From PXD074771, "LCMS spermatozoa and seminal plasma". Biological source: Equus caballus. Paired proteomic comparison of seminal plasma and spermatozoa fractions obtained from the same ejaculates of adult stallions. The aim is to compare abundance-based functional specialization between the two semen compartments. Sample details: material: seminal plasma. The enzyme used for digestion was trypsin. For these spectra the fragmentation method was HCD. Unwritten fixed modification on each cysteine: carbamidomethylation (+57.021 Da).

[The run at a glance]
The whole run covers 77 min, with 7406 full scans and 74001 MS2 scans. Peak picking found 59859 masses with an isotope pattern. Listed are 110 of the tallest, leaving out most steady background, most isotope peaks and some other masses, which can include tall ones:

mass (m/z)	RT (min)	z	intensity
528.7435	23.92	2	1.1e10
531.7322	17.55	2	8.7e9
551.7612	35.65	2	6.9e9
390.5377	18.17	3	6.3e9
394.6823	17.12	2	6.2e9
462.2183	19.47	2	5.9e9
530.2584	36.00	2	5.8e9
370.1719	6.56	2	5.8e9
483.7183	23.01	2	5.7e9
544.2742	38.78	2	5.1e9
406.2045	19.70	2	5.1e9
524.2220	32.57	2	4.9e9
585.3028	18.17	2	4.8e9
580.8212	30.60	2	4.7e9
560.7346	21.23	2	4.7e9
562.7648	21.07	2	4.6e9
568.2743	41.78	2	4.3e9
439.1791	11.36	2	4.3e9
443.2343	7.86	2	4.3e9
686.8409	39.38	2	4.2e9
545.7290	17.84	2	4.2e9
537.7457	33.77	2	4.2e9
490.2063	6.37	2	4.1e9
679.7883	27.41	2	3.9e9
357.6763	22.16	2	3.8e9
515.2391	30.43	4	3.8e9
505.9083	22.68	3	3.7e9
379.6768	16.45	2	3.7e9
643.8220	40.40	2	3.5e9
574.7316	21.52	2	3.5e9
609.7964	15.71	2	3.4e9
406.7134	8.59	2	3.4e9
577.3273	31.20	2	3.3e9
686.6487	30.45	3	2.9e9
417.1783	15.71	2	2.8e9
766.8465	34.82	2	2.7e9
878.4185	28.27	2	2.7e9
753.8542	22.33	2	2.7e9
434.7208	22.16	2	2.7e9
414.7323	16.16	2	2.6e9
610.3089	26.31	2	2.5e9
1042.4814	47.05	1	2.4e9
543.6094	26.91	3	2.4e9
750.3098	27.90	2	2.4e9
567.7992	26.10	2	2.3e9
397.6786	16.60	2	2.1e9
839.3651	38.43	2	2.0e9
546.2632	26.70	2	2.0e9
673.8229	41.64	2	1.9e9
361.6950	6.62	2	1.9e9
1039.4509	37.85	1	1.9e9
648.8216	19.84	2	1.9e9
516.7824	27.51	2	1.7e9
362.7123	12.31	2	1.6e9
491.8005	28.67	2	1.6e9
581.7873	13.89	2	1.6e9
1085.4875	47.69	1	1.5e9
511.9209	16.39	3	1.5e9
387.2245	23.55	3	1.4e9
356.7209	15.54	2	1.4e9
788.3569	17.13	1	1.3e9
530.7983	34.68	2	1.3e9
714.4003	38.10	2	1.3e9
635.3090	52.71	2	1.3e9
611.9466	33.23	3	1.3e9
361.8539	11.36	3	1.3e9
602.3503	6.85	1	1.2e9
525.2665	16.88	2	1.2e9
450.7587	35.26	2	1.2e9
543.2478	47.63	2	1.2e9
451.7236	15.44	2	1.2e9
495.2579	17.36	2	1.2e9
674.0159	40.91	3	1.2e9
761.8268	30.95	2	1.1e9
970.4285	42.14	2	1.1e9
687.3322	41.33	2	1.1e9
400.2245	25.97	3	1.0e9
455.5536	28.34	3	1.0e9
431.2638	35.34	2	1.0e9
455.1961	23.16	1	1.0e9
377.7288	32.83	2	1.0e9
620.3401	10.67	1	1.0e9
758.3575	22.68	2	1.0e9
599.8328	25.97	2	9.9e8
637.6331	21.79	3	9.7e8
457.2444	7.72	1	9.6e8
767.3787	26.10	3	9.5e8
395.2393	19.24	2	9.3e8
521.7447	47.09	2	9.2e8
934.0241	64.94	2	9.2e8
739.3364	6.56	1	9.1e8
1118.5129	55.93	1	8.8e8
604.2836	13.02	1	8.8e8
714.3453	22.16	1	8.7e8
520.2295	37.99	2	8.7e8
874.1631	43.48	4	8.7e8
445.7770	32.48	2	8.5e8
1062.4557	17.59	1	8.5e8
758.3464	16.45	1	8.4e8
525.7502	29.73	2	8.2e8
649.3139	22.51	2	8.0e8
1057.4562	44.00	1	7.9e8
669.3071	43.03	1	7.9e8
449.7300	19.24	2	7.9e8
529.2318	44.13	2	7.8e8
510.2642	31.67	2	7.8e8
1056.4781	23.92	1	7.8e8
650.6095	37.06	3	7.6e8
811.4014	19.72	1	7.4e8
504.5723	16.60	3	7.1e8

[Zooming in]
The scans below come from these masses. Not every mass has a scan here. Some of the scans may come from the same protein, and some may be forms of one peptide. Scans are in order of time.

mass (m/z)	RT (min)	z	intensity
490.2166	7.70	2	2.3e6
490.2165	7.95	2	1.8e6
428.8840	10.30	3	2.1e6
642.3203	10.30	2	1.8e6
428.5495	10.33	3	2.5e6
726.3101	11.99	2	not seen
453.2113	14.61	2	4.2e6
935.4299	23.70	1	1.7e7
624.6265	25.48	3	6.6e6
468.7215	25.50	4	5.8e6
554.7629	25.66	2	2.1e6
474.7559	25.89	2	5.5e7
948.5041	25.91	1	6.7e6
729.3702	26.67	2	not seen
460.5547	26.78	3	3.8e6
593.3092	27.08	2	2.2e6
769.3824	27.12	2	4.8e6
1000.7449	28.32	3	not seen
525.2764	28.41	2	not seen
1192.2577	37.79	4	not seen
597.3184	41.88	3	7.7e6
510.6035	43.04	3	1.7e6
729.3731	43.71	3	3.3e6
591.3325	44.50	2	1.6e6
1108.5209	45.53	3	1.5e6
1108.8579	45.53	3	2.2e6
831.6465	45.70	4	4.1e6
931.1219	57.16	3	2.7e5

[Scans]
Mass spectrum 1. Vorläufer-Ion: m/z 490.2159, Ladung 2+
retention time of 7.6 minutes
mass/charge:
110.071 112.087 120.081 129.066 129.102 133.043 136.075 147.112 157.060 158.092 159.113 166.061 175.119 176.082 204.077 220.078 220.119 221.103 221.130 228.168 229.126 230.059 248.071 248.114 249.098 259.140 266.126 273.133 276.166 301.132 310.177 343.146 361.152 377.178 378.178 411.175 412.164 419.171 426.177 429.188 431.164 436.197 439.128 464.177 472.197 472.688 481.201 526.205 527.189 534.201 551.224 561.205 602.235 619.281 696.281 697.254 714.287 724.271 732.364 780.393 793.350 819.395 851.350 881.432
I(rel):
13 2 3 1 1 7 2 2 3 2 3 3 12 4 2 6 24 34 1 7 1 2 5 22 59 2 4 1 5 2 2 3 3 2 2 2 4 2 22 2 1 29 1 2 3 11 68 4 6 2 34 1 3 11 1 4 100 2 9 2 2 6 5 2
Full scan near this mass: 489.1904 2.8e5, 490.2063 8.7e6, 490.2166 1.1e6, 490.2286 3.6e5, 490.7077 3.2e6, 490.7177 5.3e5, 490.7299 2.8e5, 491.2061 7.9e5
Proposed sequence: CSLQNSDR
ID confidence: 0.90
From: Immunoglobulin superfamily member 5 (IGSF5, F6VF20)
Peak labels:
* 175.12 = y1
* 377.18 = y3
* 619.28 = y5
* 732.36 = y6
* 819.40 = y7
* 248.07 = b2
* 361.15 = b3
* 158.09 = y1-NH3
* 230.06 = b2-H2O
* 343.15 = b3-H2O
* 133.04 = a1
* 220.08 = a2
* 112.09 = R-NH3 immonium
Probably co-isolated: QHYDCTR (2+, m/z 490.21): b2 266.13, y2 276.17, b3 429.19, y3 436.20, y4 551.22, y5 714.29, y6 851.35

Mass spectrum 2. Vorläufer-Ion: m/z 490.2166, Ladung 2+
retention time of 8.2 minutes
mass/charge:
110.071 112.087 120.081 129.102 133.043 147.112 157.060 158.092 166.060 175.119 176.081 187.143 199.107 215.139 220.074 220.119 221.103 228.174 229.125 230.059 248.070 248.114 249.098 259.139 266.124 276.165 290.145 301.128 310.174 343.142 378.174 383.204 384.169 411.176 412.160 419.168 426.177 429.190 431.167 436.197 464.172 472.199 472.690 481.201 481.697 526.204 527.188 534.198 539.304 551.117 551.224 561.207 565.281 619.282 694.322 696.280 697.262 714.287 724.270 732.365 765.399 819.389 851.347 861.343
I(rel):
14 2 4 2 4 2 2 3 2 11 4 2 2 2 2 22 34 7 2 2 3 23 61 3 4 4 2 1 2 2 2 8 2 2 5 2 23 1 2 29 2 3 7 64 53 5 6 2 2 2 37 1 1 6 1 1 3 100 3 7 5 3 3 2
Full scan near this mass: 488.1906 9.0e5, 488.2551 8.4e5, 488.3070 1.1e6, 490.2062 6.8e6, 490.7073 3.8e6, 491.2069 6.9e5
The same precursor as scan 1. The peaks in common include that scan's b2, y1, y5, y6 and y7.
Proposed sequence: CSLQNSDR
ID confidence: 0.99
From: Immunoglobulin superfamily member 5 (IGSF5, F6VF20)
Peak labels:
* 175.12 = y1
* 290.15 = y2
* 619.28 = y5
* 732.37 = y6
* 819.39 = y7
* 248.07 = b2
* 158.09 = y1-NH3
* 230.06 = b2-H2O
* 343.14 = b3-H2O
* 133.04 = a1
* 220.07 = a2
* 481.70 = precursor-NH3(2+)
* 112.09 = R-NH3 immonium
Probably co-isolated: QHYDCTR (2+, m/z 490.21): b2 266.12, y2 276.17, b3 429.19, y3 436.20, y4 551.22, y5 714.29, y6 851.35

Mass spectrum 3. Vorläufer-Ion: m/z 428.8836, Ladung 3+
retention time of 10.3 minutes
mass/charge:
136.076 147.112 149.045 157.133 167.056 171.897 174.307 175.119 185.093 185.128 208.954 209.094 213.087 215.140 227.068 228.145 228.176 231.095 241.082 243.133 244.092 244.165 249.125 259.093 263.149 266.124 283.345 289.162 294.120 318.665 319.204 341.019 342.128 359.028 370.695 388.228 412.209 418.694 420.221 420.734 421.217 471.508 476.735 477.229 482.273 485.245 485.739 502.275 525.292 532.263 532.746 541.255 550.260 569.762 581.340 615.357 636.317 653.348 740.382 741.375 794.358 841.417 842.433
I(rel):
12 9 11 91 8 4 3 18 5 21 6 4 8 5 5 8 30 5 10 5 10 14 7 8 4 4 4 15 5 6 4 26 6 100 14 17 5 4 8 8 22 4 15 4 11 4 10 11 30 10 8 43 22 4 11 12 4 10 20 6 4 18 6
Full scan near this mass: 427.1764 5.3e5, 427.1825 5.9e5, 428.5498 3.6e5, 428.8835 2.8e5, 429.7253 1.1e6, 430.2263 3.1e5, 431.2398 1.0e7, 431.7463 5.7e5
Proposed sequence: AIEETSQHVNR at M+1
ID confidence: 0.99
From: Transport and Golgi organization protein 1 homolog (LOC100055507, F6SJA9)
Peak labels:
* 175.12 = y1
* 289.16 = y2
* 388.23 = y3
* 525.29 = y4
* 263.15 = y4(2+)
* 653.35 = y5
* 740.38 = y6
* 370.70 = y6(2+)
* 421.22 = y7(2+)
* 485.74 = y8(2+)
* 550.26 = y9(2+)
* 185.13 = b2
* 636.32 = y5-NH3
* 318.67 = y5-NH3(2+)
* 412.21 = y7-H2O(2+)
* 476.74 = y8-H2O(2+)
* 477.23 = y8-NH3(2+)
* 541.26 = y9-H2O(2+)
* 157.13 = a2
* 215.14 = int IE-CO
* 241.08 = int EE-H2O
* 243.13 = int IE
* 259.09 = int EE
* 266.12 = int QH

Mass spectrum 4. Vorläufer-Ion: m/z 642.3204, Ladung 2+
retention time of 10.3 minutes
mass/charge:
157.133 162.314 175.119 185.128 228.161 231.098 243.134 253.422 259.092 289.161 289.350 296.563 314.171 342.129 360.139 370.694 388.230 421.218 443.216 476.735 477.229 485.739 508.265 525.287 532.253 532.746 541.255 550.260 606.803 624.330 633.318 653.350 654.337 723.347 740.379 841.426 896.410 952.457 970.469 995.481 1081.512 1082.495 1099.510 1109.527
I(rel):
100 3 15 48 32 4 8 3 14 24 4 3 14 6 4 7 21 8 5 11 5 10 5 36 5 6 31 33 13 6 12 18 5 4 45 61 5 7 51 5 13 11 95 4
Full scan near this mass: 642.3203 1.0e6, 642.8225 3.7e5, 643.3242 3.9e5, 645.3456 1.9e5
Proposed sequence: AIEETSQHVNR
ID confidence: 0.99
From: Transport and Golgi organization protein 1 homolog (LOC100055507, F6SJA9)
Peak labels:
* 175.12 = y1
* 289.16 = y2
* 388.23 = y3
* 525.29 = y4
* 653.35 = y5
* 740.38 = y6
* 370.69 = y6(2+)
* 841.43 = y7
* 421.22 = y7(2+)
* 970.47 = y8
* 485.74 = y8(2+)
* 1099.51 = y9
* 550.26 = y9(2+)
* 606.80 = y10(2+)
* 185.13 = b2
* 314.17 = b3
* 443.22 = b4
* 896.41 = b8
* 995.48 = b9
* 1109.53 = b10
* 508.27 = y4-NH3
* 723.35 = y6-NH3
* 952.46 = y8-H2O
* 476.74 = y8-H2O(2+)
* 477.23 = y8-NH3(2+)
* 1081.51 = y9-H2O
* 1082.50 = y9-NH3
* 541.26 = y9-H2O(2+)
* 157.13 = a2
* 633.32 = precursor-H2O(2+)
* 231.10 = int ET
* 243.13 = int IE
* 259.09 = int EE
* 342.13 = int EET-H2O
* 360.14 = int EET

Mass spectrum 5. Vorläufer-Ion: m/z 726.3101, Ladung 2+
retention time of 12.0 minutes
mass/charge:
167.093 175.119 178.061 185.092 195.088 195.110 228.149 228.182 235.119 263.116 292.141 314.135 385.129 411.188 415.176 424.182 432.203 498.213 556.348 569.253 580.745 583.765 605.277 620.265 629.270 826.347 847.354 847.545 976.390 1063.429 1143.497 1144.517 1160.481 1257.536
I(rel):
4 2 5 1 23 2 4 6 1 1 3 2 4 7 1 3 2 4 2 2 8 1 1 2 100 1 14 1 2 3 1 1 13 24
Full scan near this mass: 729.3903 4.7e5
Proposed sequence: GHPPSEPCGTPCR
ID confidence: 0.99
From: Sphingomyelin phosphodiesterase (SMPD1, F6PH25)
Peak labels:
* 175.12 = y1
* 432.20 = y3
* 847.35 = y7
* 424.18 = y7(2+)
* 976.39 = y8
* 1063.43 = y9
* 1160.48 = y10
* 580.75 = y10(2+)
* 1257.54 = y11
* 629.27 = y11(2+)
* 195.09 = b2
* 292.14 = b3
* 415.18 = y3-NH3
* 620.27 = y11-H2O(2+)
* 167.09 = a2
* 185.09 = int PS
* 235.12 = int HP
* 314.14 = int PSE
* 411.19 = int PPSE

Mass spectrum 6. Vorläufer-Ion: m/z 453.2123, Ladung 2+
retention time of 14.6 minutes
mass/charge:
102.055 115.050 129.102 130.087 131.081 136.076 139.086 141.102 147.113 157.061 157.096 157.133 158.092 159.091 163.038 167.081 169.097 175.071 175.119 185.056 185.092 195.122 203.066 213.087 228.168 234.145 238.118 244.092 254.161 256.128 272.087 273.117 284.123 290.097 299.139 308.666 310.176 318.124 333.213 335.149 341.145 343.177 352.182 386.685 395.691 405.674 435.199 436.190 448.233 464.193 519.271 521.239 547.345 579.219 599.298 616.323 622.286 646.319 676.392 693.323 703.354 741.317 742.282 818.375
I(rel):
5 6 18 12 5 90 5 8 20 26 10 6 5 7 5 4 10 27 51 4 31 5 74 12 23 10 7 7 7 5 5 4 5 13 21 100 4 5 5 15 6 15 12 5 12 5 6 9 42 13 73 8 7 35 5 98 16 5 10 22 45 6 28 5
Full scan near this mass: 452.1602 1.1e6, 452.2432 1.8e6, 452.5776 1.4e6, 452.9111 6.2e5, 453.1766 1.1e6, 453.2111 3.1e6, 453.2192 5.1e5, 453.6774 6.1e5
Proposed sequence: SDSPALCR
ID confidence: 0.99
From: Sphingomyelin phosphodiesterase (SMPD1, F6PH25)
Peak labels:
* 175.12 = y1
* 335.15 = y2
* 448.23 = y3
* 519.27 = y4
* 616.32 = y5
* 308.67 = y5(2+)
* 703.35 = y6
* 352.18 = y6(2+)
* 818.38 = y7
* 203.07 = b2
* 290.10 = b3
* 158.09 = y1-NH3
* 318.12 = y2-NH3
* 599.30 = y5-NH3
* 343.18 = y6-H2O(2+)
* 185.06 = b2-H2O
* 272.09 = b3-H2O
* 175.07 = a2
* 141.10 = int PA-CO
* 157.10 = int SP-CO
* 167.08 = int SP-H2O
* 169.10 = int PA
* 185.09 = int SP
* 238.12 = int SPA-H2O
* 256.13 = int SPA
Probably co-isolated: DPATDQMK (2+, m/z 453.21): y1 147.11, b2 213.09, b3 284.12, y4 521.24, y5 622.29, y6 693.32

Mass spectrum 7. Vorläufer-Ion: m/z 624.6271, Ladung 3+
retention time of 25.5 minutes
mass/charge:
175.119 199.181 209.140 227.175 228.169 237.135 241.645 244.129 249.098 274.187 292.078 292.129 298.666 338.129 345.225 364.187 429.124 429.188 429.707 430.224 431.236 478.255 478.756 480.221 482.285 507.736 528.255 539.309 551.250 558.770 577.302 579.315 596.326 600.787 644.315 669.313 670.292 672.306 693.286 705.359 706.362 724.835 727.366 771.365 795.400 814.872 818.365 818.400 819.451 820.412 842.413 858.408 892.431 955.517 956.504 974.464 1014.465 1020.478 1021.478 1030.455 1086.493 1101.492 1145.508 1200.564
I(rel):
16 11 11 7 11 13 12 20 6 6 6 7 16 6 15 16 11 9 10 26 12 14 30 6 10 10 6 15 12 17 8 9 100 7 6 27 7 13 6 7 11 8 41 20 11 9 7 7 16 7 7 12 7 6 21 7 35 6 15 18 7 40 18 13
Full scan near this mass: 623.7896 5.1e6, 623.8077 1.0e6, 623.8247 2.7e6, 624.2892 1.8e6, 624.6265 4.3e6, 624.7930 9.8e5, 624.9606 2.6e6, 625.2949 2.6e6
Proposed sequence: SGVYQHVAGDMMGGHAVR
ID confidence: 0.99
From: Cathepsin B (CTSB, A0A3Q2LB56)
Peak labels:
* 175.12 = y1
* 274.19 = y2
* 345.23 = y3
* 482.29 = y4
* 241.65 = y4(2+)
* 539.31 = y5
* 596.33 = y6
* 298.67 = y6(2+)
* 727.37 = y7
* 364.19 = y7(2+)
* 858.41 = y8
* 429.71 = y8(2+)
* 1030.46 = y10
* 1101.49 = y11
* 551.25 = y11(2+)
* 1200.56 = y12
* 600.79 = y12(2+)
* 669.31 = y13(2+)
* 814.87 = y15(2+)
* 244.13 = b3
* 672.31 = b6
* 842.41 = b8
* 1014.47 = b10
* 507.74 = b10(2+)
* 1145.51 = b11
* 724.84 = y14-NH3(2+)
* 644.32 = a6
* 209.14 = int HV-CO
* 237.14 = int HV
* 292.13 = int YQ
* 429.19 = int YQH
* 528.26 = int VYQH

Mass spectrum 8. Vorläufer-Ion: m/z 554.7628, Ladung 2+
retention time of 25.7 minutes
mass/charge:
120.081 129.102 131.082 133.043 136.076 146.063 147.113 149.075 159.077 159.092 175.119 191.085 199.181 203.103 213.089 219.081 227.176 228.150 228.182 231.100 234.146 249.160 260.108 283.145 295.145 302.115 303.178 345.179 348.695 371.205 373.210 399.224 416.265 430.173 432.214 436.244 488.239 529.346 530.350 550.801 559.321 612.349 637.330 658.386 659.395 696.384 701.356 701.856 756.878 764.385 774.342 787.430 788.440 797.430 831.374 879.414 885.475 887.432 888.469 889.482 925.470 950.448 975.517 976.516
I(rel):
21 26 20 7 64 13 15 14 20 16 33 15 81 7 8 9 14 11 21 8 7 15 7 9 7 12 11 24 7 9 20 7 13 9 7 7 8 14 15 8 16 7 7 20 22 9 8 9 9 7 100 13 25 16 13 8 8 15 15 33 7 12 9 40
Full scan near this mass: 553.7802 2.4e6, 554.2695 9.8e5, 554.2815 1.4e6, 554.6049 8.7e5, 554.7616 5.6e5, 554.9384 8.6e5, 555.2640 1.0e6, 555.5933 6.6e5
Proposed sequence: SAADYIDPEK
ID confidence: 0.99
From: Transport and Golgi organization protein 1 homolog (LOC100055507, F6SJA9)
Peak labels:
* 147.11 = y1
* 373.21 = y3
* 488.24 = y4
* 764.39 = y6
* 879.41 = y7
* 950.45 = y8
* 159.08 = b2
* 129.10 = y1-H2O
* 131.08 = a2
* 136.08 = Y immonium
Probably co-isolated: MSTEEIIQR (2+, m/z 553.78): y1 175.12, b2 219.08, y2 303.18, y3 416.27, y4 529.35, y5 658.39, y6 787.43, y8 975.52

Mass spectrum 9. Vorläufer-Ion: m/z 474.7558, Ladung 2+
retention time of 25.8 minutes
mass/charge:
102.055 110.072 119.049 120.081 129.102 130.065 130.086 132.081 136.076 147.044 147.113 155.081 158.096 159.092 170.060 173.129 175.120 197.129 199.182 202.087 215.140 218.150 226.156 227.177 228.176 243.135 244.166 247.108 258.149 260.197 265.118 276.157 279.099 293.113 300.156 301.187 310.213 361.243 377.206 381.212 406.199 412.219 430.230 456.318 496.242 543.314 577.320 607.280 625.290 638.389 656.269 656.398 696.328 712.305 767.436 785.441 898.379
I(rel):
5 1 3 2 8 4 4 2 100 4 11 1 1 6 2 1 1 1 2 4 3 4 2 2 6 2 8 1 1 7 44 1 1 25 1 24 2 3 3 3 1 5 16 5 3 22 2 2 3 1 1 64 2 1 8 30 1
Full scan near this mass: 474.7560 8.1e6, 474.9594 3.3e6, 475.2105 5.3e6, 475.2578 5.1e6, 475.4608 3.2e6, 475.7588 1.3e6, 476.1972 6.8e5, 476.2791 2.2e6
Proposed sequence: YEIIEGPK
ID confidence: 0.99
From: Immunoglobulin superfamily member 5 (IGSF5, F6VF20)
Peak labels:
* 147.11 = y1
* 244.17 = y2
* 301.19 = y3
* 430.23 = y4
* 543.31 = y5
* 656.40 = y6
* 785.44 = y7
* 293.11 = b2
* 406.20 = b3
* 129.10 = y1-H2O
* 130.09 = y1-NH3
* 226.16 = y2-H2O
* 412.22 = y4-H2O
* 638.39 = y6-H2O
* 767.44 = y7-H2O
* 265.12 = a2
* 155.08 = int GP
* 199.18 = int II-CO
* 215.14 = int EI-CO
* 227.18 = int II
* 243.14 = int EI
* 300.16 = int IEG
* 102.06 = E immonium
* 136.08 = Y immonium

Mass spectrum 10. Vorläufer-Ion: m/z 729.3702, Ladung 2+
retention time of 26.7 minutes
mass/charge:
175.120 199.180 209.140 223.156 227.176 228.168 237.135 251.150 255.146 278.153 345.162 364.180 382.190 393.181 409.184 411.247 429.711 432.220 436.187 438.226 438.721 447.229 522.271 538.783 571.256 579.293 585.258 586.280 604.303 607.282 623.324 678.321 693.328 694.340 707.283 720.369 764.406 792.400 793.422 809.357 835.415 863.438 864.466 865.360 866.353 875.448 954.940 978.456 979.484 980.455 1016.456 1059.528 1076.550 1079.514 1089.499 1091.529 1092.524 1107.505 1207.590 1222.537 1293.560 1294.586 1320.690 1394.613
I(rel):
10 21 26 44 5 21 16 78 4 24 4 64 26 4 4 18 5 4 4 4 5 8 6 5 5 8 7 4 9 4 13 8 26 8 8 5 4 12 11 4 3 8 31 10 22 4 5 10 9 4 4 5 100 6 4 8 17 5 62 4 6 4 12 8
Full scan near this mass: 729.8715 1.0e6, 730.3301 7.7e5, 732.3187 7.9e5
Proposed sequence: HLMPDAGLPDVHR
ID confidence: 0.99
From: Sphingomyelin phosphodiesterase (SMPD1, F6PH25)
Peak labels:
* 175.12 = y1
* 411.25 = y3
* 623.32 = y5
* 793.42 = y7
* 864.47 = y8
* 979.48 = y9
* 1076.55 = y10
* 538.78 = y10(2+)
* 1207.59 = y11
* 604.30 = y11(2+)
* 1320.69 = y12
* 251.15 = b2
* 382.19 = b3
* 835.42 = b8
* 1059.53 = y10-NH3
* 364.18 = b3-H2O
* 223.16 = a2
* 720.37 = precursor-H2O(2+)
* 209.14 = int VH-CO
* 237.14 = int VH

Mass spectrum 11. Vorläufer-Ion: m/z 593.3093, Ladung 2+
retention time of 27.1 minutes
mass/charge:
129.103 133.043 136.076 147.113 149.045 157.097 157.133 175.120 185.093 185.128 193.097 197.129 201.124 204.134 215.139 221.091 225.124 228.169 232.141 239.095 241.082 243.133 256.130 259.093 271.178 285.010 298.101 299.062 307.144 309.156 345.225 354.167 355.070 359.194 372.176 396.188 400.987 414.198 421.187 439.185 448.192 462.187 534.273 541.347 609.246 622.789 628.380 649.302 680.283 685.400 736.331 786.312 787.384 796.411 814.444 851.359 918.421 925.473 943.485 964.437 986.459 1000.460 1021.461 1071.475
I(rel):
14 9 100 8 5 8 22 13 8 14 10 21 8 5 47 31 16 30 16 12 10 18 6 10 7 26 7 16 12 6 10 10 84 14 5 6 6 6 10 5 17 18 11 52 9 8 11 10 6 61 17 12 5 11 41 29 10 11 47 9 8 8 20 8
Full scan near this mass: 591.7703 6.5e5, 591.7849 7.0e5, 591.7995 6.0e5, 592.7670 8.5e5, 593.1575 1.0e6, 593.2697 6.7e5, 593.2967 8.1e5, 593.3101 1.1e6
Proposed sequence: ELEEGSPVLGR
ID confidence: 0.99
From: Transport and Golgi organization protein 1 homolog (LOC100055507, F6SJA9)
Peak labels:
* 175.12 = y1
* 232.14 = y2
* 345.23 = y3
* 541.35 = y5
* 271.18 = y5(2+)
* 628.38 = y6
* 685.40 = y7
* 814.44 = y8
* 943.49 = y9
* 243.13 = b2
* 372.18 = b3
* 925.47 = y9-H2O
* 225.12 = b2-H2O
* 354.17 = b3-H2O
* 215.14 = a2

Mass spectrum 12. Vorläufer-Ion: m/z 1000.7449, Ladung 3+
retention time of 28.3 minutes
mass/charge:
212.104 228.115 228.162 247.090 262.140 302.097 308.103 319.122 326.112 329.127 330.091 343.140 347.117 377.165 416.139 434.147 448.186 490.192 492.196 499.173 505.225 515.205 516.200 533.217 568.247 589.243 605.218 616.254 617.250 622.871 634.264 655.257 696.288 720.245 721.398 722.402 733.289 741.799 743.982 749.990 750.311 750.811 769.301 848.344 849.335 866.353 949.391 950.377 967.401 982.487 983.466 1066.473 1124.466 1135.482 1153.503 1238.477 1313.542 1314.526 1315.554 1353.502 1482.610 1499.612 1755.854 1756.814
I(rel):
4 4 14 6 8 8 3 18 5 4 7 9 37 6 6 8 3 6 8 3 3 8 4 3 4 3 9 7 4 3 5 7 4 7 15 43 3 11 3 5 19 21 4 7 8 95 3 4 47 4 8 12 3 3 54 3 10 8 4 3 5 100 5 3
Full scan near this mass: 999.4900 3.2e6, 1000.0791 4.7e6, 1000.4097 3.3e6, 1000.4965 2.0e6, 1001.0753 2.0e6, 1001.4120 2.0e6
Proposed sequence: unknown

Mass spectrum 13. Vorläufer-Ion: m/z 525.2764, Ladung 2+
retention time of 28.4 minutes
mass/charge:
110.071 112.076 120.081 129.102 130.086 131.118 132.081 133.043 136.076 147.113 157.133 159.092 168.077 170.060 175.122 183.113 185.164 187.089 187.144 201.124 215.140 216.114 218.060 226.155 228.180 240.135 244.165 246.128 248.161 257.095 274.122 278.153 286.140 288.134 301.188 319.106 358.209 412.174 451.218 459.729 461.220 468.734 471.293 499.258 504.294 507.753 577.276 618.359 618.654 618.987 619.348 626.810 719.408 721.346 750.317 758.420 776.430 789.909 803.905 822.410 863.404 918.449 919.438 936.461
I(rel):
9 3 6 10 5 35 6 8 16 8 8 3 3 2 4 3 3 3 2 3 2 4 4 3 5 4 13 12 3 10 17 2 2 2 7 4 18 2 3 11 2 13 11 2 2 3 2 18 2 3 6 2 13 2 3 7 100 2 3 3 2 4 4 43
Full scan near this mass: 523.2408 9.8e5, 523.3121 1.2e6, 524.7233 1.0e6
Proposed sequence: LCGTFLGGPK
ID confidence: 0.99
From: Cathepsin B (CTSB, A0A3Q2LB56)
Peak labels:
* 147.11 = y1
* 244.17 = y2
* 301.19 = y3
* 358.21 = y4
* 471.29 = y5
* 618.36 = y6
* 719.41 = y7
* 776.43 = y8
* 936.46 = y9
* 468.73 = y9(2+)
* 274.12 = b2
* 129.10 = y1-H2O
* 130.09 = y1-NH3
* 226.16 = y2-H2O
* 758.42 = y8-H2O
* 918.45 = y9-H2O
* 919.44 = y9-NH3
* 459.73 = y9-H2O(2+)
* 246.13 = a2
* 218.06 = int CG
* 319.11 = int CGT
* 120.08 = F immonium
* 133.04 = C(cam) immonium

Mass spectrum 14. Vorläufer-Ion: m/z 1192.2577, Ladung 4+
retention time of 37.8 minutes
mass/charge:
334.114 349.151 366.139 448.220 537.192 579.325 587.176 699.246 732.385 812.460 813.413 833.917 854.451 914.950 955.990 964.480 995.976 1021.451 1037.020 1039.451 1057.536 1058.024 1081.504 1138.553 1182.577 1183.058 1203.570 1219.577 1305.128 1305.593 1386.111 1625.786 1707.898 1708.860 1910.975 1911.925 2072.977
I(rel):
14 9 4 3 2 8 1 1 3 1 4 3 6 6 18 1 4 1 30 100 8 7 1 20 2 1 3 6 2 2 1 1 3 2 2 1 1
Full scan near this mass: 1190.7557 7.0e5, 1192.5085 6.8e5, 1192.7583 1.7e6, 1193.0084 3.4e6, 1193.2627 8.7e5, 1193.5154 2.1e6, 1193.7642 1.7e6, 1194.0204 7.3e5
Proposed sequence: unknown

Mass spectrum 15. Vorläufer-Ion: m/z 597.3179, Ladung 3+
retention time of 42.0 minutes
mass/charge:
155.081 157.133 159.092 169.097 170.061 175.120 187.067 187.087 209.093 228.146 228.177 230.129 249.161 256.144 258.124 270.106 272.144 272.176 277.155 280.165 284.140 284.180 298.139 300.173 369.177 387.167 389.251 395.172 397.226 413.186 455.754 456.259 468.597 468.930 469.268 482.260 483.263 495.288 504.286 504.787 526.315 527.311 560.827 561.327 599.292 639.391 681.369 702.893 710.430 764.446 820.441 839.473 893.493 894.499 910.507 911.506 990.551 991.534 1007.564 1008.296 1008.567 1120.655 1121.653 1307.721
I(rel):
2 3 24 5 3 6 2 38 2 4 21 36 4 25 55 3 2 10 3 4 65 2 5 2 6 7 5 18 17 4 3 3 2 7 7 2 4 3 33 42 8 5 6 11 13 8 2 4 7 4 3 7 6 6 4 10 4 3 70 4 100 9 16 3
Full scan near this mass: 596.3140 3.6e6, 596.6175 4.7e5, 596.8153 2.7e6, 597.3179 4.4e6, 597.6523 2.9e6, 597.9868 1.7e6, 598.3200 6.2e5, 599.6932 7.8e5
Proposed sequence: AWEPWLPAEALHTLR
ID confidence: 0.99
From: Sphingomyelin phosphodiesterase (SMPD1, F6PH25)
Peak labels:
* 175.12 = y1
* 389.25 = y3
* 526.32 = y4
* 639.39 = y5
* 710.43 = y6
* 839.47 = y7
* 910.51 = y8
* 455.75 = y8(2+)
* 1007.56 = y9
* 504.29 = y9(2+)
* 1120.66 = y10
* 560.83 = y10(2+)
* 468.60 = y12(3+)
* 258.12 = b2
* 387.17 = b3
* 893.49 = y8-NH3
* 230.13 = a2
* 298.14 = int PAE
* 369.18 = int PAEA
* 397.23 = int PWL
* 482.26 = int PAEAL
* 159.09 = W immonium
* 456.26 = y8(2+) isotope
* 894.50 = y8-NH3 isotope

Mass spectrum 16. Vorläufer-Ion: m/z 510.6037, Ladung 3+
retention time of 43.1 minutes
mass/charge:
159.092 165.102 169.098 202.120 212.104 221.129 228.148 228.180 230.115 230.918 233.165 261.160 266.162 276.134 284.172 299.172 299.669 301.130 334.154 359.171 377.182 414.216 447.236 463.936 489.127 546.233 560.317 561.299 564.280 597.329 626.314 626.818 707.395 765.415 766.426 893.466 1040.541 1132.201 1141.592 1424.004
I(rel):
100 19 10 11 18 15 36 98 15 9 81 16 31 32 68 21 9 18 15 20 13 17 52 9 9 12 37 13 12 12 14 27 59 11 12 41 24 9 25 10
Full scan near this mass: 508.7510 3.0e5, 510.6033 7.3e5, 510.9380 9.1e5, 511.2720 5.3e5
Proposed sequence: LFQTFWFLYHK
ID confidence: 0.99
From: Sphingomyelin phosphodiesterase (SMPD1, F6PH25)
Peak labels:
* 284.17 = y2
* 447.24 = y3
* 560.32 = y4
* 707.40 = y5
* 893.47 = y6
* 1040.54 = y7
* 1141.59 = y8
* 261.16 = b2
* 266.16 = y2-H2O
* 626.31 = y9-H2O(2+)
* 626.82 = y9-NH3(2+)
* 233.17 = a2
* 202.12 = int QT-CO
* 212.10 = int QT-H2O
* 230.12 = int QT
* 276.13 = int FQ
* 301.13 = int YH
* 334.15 = int FW
* 359.17 = int FQT-H2O
* 377.18 = int FQT
* 414.22 = int LYH
* 159.09 = W immonium

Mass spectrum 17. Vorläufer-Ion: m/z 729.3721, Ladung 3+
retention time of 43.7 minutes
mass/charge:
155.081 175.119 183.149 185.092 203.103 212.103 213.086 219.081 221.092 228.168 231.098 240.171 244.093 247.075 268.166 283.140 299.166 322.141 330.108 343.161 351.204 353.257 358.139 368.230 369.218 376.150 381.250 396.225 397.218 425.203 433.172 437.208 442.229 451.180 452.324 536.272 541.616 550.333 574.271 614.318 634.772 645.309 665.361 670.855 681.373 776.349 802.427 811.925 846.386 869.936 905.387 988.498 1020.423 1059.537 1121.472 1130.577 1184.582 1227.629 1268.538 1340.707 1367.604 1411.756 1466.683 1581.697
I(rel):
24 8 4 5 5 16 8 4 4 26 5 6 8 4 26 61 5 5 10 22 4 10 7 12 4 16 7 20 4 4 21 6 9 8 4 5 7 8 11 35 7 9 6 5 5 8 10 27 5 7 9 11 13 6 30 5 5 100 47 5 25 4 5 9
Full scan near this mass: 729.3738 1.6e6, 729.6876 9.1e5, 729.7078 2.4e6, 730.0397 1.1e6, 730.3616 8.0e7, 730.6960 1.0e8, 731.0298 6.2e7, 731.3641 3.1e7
Proposed sequence: ETYGLPNALPAAWHDLVYR
ID confidence: 0.99
From: Sphingomyelin phosphodiesterase (SMPD1, F6PH25)
Peak labels:
* 175.12 = y1
* 550.33 = y4
* 665.36 = y5
* 802.43 = y6
* 988.50 = y7
* 1059.54 = y8
* 1130.58 = y9
* 1227.63 = y10
* 614.32 = y10(2+)
* 1340.71 = y11
* 670.86 = y11(2+)
* 1411.76 = y12
* 811.93 = y14(2+)
* 231.10 = b2
* 451.18 = b4
* 846.39 = b8
* 213.09 = b2-H2O
* 376.15 = b3-H2O
* 433.17 = b4-H2O
* 203.10 = a2
* 283.14 = int PNA
* 322.14 = int TYG
* 396.23 = int LPNA
Probably co-isolated: GPLLVQDVVFTDEMAHFDR (3+, m/z 730.36): b2 155.08, b3 268.17, b4 381.25, y4 574.27, y5 645.31, y6 776.35, y7 905.39, y8 1020.42, y9 1121.47, y10 1268.54, y11 1367.60, y13 1581.70

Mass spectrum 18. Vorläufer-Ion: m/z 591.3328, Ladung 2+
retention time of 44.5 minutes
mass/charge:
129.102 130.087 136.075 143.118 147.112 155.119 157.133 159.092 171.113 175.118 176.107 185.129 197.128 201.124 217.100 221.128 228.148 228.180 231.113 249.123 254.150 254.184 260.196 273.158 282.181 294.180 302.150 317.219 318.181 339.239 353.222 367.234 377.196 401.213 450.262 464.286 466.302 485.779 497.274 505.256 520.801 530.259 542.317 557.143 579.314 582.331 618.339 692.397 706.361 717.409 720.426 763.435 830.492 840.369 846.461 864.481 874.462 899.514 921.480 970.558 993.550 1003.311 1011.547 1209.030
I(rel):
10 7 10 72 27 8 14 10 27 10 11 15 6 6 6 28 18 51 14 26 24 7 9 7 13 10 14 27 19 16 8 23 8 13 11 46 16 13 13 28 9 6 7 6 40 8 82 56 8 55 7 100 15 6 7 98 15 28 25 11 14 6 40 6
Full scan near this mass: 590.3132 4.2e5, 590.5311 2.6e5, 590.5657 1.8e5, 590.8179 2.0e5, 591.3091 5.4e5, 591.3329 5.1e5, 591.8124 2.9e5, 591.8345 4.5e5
Proposed sequence: GLFTAIDFGLK
ID confidence: 0.99
From: Sphingomyelin phosphodiesterase (SMPD1, F6PH25)
Peak labels:
* 147.11 = y1
* 260.20 = y2
* 317.22 = y3
* 464.29 = y4
* 579.31 = y5
* 692.40 = y6
* 763.44 = y7
* 864.48 = y8
* 1011.55 = y9
* 171.11 = b2
* 318.18 = b3
* 129.10 = y1-H2O
* 130.09 = y1-NH3
* 497.27 = y9-H2O(2+)
* 401.21 = b4-H2O
* 143.12 = a2
* 582.33 = precursor-H2O(2+)
* 157.13 = int AI-CO
* 185.13 = int AI
* 221.13 = int FT-CO
* 231.11 = int FT-H2O
* 249.12 = int FT

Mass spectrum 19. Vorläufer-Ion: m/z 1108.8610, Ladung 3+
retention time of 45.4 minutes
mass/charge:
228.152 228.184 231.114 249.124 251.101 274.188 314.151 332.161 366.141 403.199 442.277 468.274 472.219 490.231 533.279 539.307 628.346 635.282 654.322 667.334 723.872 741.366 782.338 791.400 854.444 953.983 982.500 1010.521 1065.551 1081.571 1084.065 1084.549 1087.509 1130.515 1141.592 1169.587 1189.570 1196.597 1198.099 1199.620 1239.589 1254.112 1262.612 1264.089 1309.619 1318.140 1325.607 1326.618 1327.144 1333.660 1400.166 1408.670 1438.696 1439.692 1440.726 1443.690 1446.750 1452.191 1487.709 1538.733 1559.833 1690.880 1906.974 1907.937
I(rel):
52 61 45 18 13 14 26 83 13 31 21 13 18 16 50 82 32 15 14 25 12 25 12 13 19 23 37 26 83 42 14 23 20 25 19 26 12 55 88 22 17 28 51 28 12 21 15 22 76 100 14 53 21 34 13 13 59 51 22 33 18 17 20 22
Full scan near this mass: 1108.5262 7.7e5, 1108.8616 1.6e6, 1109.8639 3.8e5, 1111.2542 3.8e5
Proposed sequence: FTTASYEEGGNFISEMIIHDVQLSDAGHVR at M+1
ID confidence: 0.99
From: Immunoglobulin superfamily member 5 (IGSF5, F6VF20)
Peak labels:
* 274.19 = y2
* 468.27 = y4
* 539.31 = y5
* 654.32 = y6
* 741.37 = y7
* 854.44 = y8
* 982.50 = y9
* 1081.57 = y10
* 1196.60 = y11
* 1333.66 = y12
* 667.33 = y12(2+)
* 1446.75 = y13
* 723.87 = y13(2+)
* 1559.83 = y14
* 1690.88 = y15
* 1906.97 = y17
* 953.98 = y17(2+)
* 1010.52 = y18(2+)
* 1084.07 = y19(2+)
* 1169.59 = y21(2+)
* 1198.10 = y22(2+)
* 1262.61 = y23(2+)
* 1327.14 = y24(2+)
* 1408.67 = y25(2+)
* 1452.19 = y26(2+)
* 1487.71 = y27(2+)
* 249.12 = b2
* 1189.57 = y22-NH3(2+)
* 1254.11 = y23-NH3(2+)
* 1318.14 = y24-H2O(2+)
* 1400.17 = y25-NH3(2+)
* 1443.69 = y26-NH3(2+)
* 231.11 = b2-H2O
* 332.16 = b3-H2O
* 403.20 = b4-H2O
* 490.23 = b5-H2O
* 782.34 = b7-H2O
* 1326.62 = b24-H2O(2+)
* 251.10 = int SY

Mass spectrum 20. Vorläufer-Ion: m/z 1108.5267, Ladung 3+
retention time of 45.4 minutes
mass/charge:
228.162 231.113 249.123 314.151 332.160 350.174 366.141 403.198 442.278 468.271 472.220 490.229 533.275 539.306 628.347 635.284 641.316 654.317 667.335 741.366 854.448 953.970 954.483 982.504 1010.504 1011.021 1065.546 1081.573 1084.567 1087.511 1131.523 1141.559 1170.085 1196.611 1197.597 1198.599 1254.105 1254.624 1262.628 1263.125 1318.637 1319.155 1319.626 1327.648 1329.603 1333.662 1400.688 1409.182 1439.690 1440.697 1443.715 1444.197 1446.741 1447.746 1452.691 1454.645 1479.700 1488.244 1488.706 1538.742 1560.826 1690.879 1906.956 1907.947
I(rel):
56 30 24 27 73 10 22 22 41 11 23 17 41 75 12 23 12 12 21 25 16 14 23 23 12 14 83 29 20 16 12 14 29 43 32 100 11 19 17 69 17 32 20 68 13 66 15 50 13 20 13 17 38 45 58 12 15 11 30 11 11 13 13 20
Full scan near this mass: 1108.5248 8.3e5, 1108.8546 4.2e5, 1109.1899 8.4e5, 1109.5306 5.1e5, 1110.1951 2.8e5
Proposed sequence: FTTASYEEGGNFISEMIIHDVQLSDAGHVR
ID confidence: 0.99
From: Immunoglobulin superfamily member 5 (IGSF5, F6VF20)
Peak labels:
* 468.27 = y4
* 539.31 = y5
* 741.37 = y7
* 854.45 = y8
* 982.50 = y9
* 1081.57 = y10
* 1196.61 = y11
* 1333.66 = y12
* 667.34 = y12(2+)
* 1446.74 = y13
* 1690.88 = y15
* 1906.96 = y17
* 953.97 = y17(2+)
* 1010.50 = y18(2+)
* 1262.63 = y23(2+)
* 249.12 = b2
* 350.17 = b3
* 1254.11 = y23-NH3(2+)
* 1318.64 = y24-NH3(2+)
* 231.11 = b2-H2O
* 332.16 = b3-H2O
* 403.20 = b4-H2O
* 490.23 = b5-H2O
* 1447.75 = y13 isotope
* 1907.95 = y17 isotope

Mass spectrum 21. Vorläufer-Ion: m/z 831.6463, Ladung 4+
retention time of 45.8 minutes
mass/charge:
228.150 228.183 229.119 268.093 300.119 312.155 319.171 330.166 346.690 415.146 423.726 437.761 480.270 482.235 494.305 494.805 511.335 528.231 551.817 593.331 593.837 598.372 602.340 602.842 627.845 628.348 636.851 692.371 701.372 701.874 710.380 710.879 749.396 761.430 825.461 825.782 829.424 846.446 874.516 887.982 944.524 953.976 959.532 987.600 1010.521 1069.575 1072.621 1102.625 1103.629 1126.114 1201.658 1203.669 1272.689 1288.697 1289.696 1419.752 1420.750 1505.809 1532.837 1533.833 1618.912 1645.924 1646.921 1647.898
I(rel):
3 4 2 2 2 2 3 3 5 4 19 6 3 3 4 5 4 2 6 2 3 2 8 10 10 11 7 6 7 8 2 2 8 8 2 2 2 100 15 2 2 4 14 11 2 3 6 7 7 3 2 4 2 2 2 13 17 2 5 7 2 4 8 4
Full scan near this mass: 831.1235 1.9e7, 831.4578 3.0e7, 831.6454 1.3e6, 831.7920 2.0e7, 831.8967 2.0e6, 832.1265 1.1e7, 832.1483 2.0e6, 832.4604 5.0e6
Proposed sequence: FTTASYEEGGNFISEMIIHDVQLSDAGHVR
ID confidence: 0.60
From: Immunoglobulin superfamily member 5 (IGSF5, F6VF20), if the peptide is right
Peak labels:
* 953.98 = y17(2+)
* 1010.52 = y18(2+)

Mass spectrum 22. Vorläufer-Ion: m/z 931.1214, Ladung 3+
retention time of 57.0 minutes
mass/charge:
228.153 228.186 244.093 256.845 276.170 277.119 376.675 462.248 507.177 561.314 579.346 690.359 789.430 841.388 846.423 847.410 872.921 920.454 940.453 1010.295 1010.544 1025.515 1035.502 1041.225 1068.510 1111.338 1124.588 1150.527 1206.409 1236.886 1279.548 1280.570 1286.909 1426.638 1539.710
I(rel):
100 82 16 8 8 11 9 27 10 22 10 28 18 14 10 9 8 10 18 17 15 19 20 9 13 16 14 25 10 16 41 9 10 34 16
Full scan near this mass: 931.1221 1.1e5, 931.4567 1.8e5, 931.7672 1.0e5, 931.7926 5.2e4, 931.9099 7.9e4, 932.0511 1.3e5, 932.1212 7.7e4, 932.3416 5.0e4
Proposed sequence: IAPPTVCQSAVQLFEDDMVEVWTR
ID confidence: 0.99
From: Sphingomyelin phosphodiesterase (SMPD1, F6PH25)
Peak labels:
* 276.17 = y2
* 462.25 = y3
* 561.31 = y4
* 690.36 = y5
* 789.43 = y6
* 920.45 = y7
* 1035.50 = y8
* 1150.53 = y9
* 1279.55 = y10
* 1426.64 = y11
* 1539.71 = y12
* 579.35 = b6
* 1025.52 = b10
* 1124.59 = b11
* 277.12 = int FE
* 507.18 = int FEDD

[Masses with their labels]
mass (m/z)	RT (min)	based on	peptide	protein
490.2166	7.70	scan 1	CSLQNSDR	IGSF5
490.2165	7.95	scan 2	CSLQNSDR	IGSF5
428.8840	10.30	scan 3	AIEETSQHVNR at M+1	Transport and Golgi organization protein 1 homolog (F6SJA9)
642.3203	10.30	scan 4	AIEETSQHVNR	Transport and Golgi organization protein 1 homolog (F6SJA9)
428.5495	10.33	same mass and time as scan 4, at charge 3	AIEETSQHVNR	Transport and Golgi organization protein 1 homolog (F6SJA9)
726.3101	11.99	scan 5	GHPPSEPCGTPCR	SMPD1
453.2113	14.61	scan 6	SDSPALCR	SMPD1
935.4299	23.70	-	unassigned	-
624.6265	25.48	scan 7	SGVYQHVAGDMMGGHAVR	CTSB
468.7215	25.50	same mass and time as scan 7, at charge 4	SGVYQHVAGDMMGGHAVR	CTSB
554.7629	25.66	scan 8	SAADYIDPEK	Transport and Golgi organization protein 1 homolog (F6SJA9)
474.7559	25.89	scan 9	YEIIEGPK	IGSF5
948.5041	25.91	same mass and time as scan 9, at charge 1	YEIIEGPK	IGSF5
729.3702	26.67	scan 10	HLMPDAGLPDVHR	SMPD1
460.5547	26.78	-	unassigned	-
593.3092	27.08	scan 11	ELEEGSPVLGR	Transport and Golgi organization protein 1 homolog (F6SJA9)
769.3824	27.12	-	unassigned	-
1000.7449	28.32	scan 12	unassigned	-
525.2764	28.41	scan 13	LCGTFLGGPK	CTSB
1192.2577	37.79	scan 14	unassigned	-
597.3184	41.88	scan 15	AWEPWLPAEALHTLR	SMPD1
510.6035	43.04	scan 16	LFQTFWFLYHK	SMPD1
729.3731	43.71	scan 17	ETYGLPNALPAAWHDLVYR	SMPD1
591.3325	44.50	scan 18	GLFTAIDFGLK	SMPD1
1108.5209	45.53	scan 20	FTTASYEEGGNFISEMIIHDVQLSDAGHVR	IGSF5
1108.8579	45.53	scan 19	FTTASYEEGGNFISEMIIHDVQLSDAGHVR at M+1	IGSF5
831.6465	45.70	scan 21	FTTASYEEGGNFISEMIIHDVQLSDAGHVR (uncertain)	IGSF5, if the peptide is right
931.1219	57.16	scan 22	IAPPTVCQSAVQLFEDDMVEVWTR	SMPD1

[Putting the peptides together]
- Scans 1, 2, 9, 19 and 20: 3 peptides of Immunoglobulin superfamily member 5 (IGSF5, F6VF20). These scans cover residues 25-32 and 79-116 of its 370 residues. Scan 21 may belong here too.
- Scans 3, 4, 8 and 11: 3 peptides of Transport and Golgi organization protein 1 homolog (LOC100055507, F6SJA9). These scans cover residues 157-167, 428-437 and 643-653 of its 2056 residues.
- Scans 5, 6, 10, 15, 16, 17, 18 and 22: 8 peptides of Sphingomyelin phosphodiesterase (SMPD1, F6PH25). These scans cover residues 289-299, 320-343, 543-557, 736-754, 761-784 and 796-816 of its 824 residues.
- Scans 7 and 13: 2 peptides of Cathepsin B (CTSB, A0A3Q2LB56). These scans cover residues 102-111 and 309-326 of its 384 residues.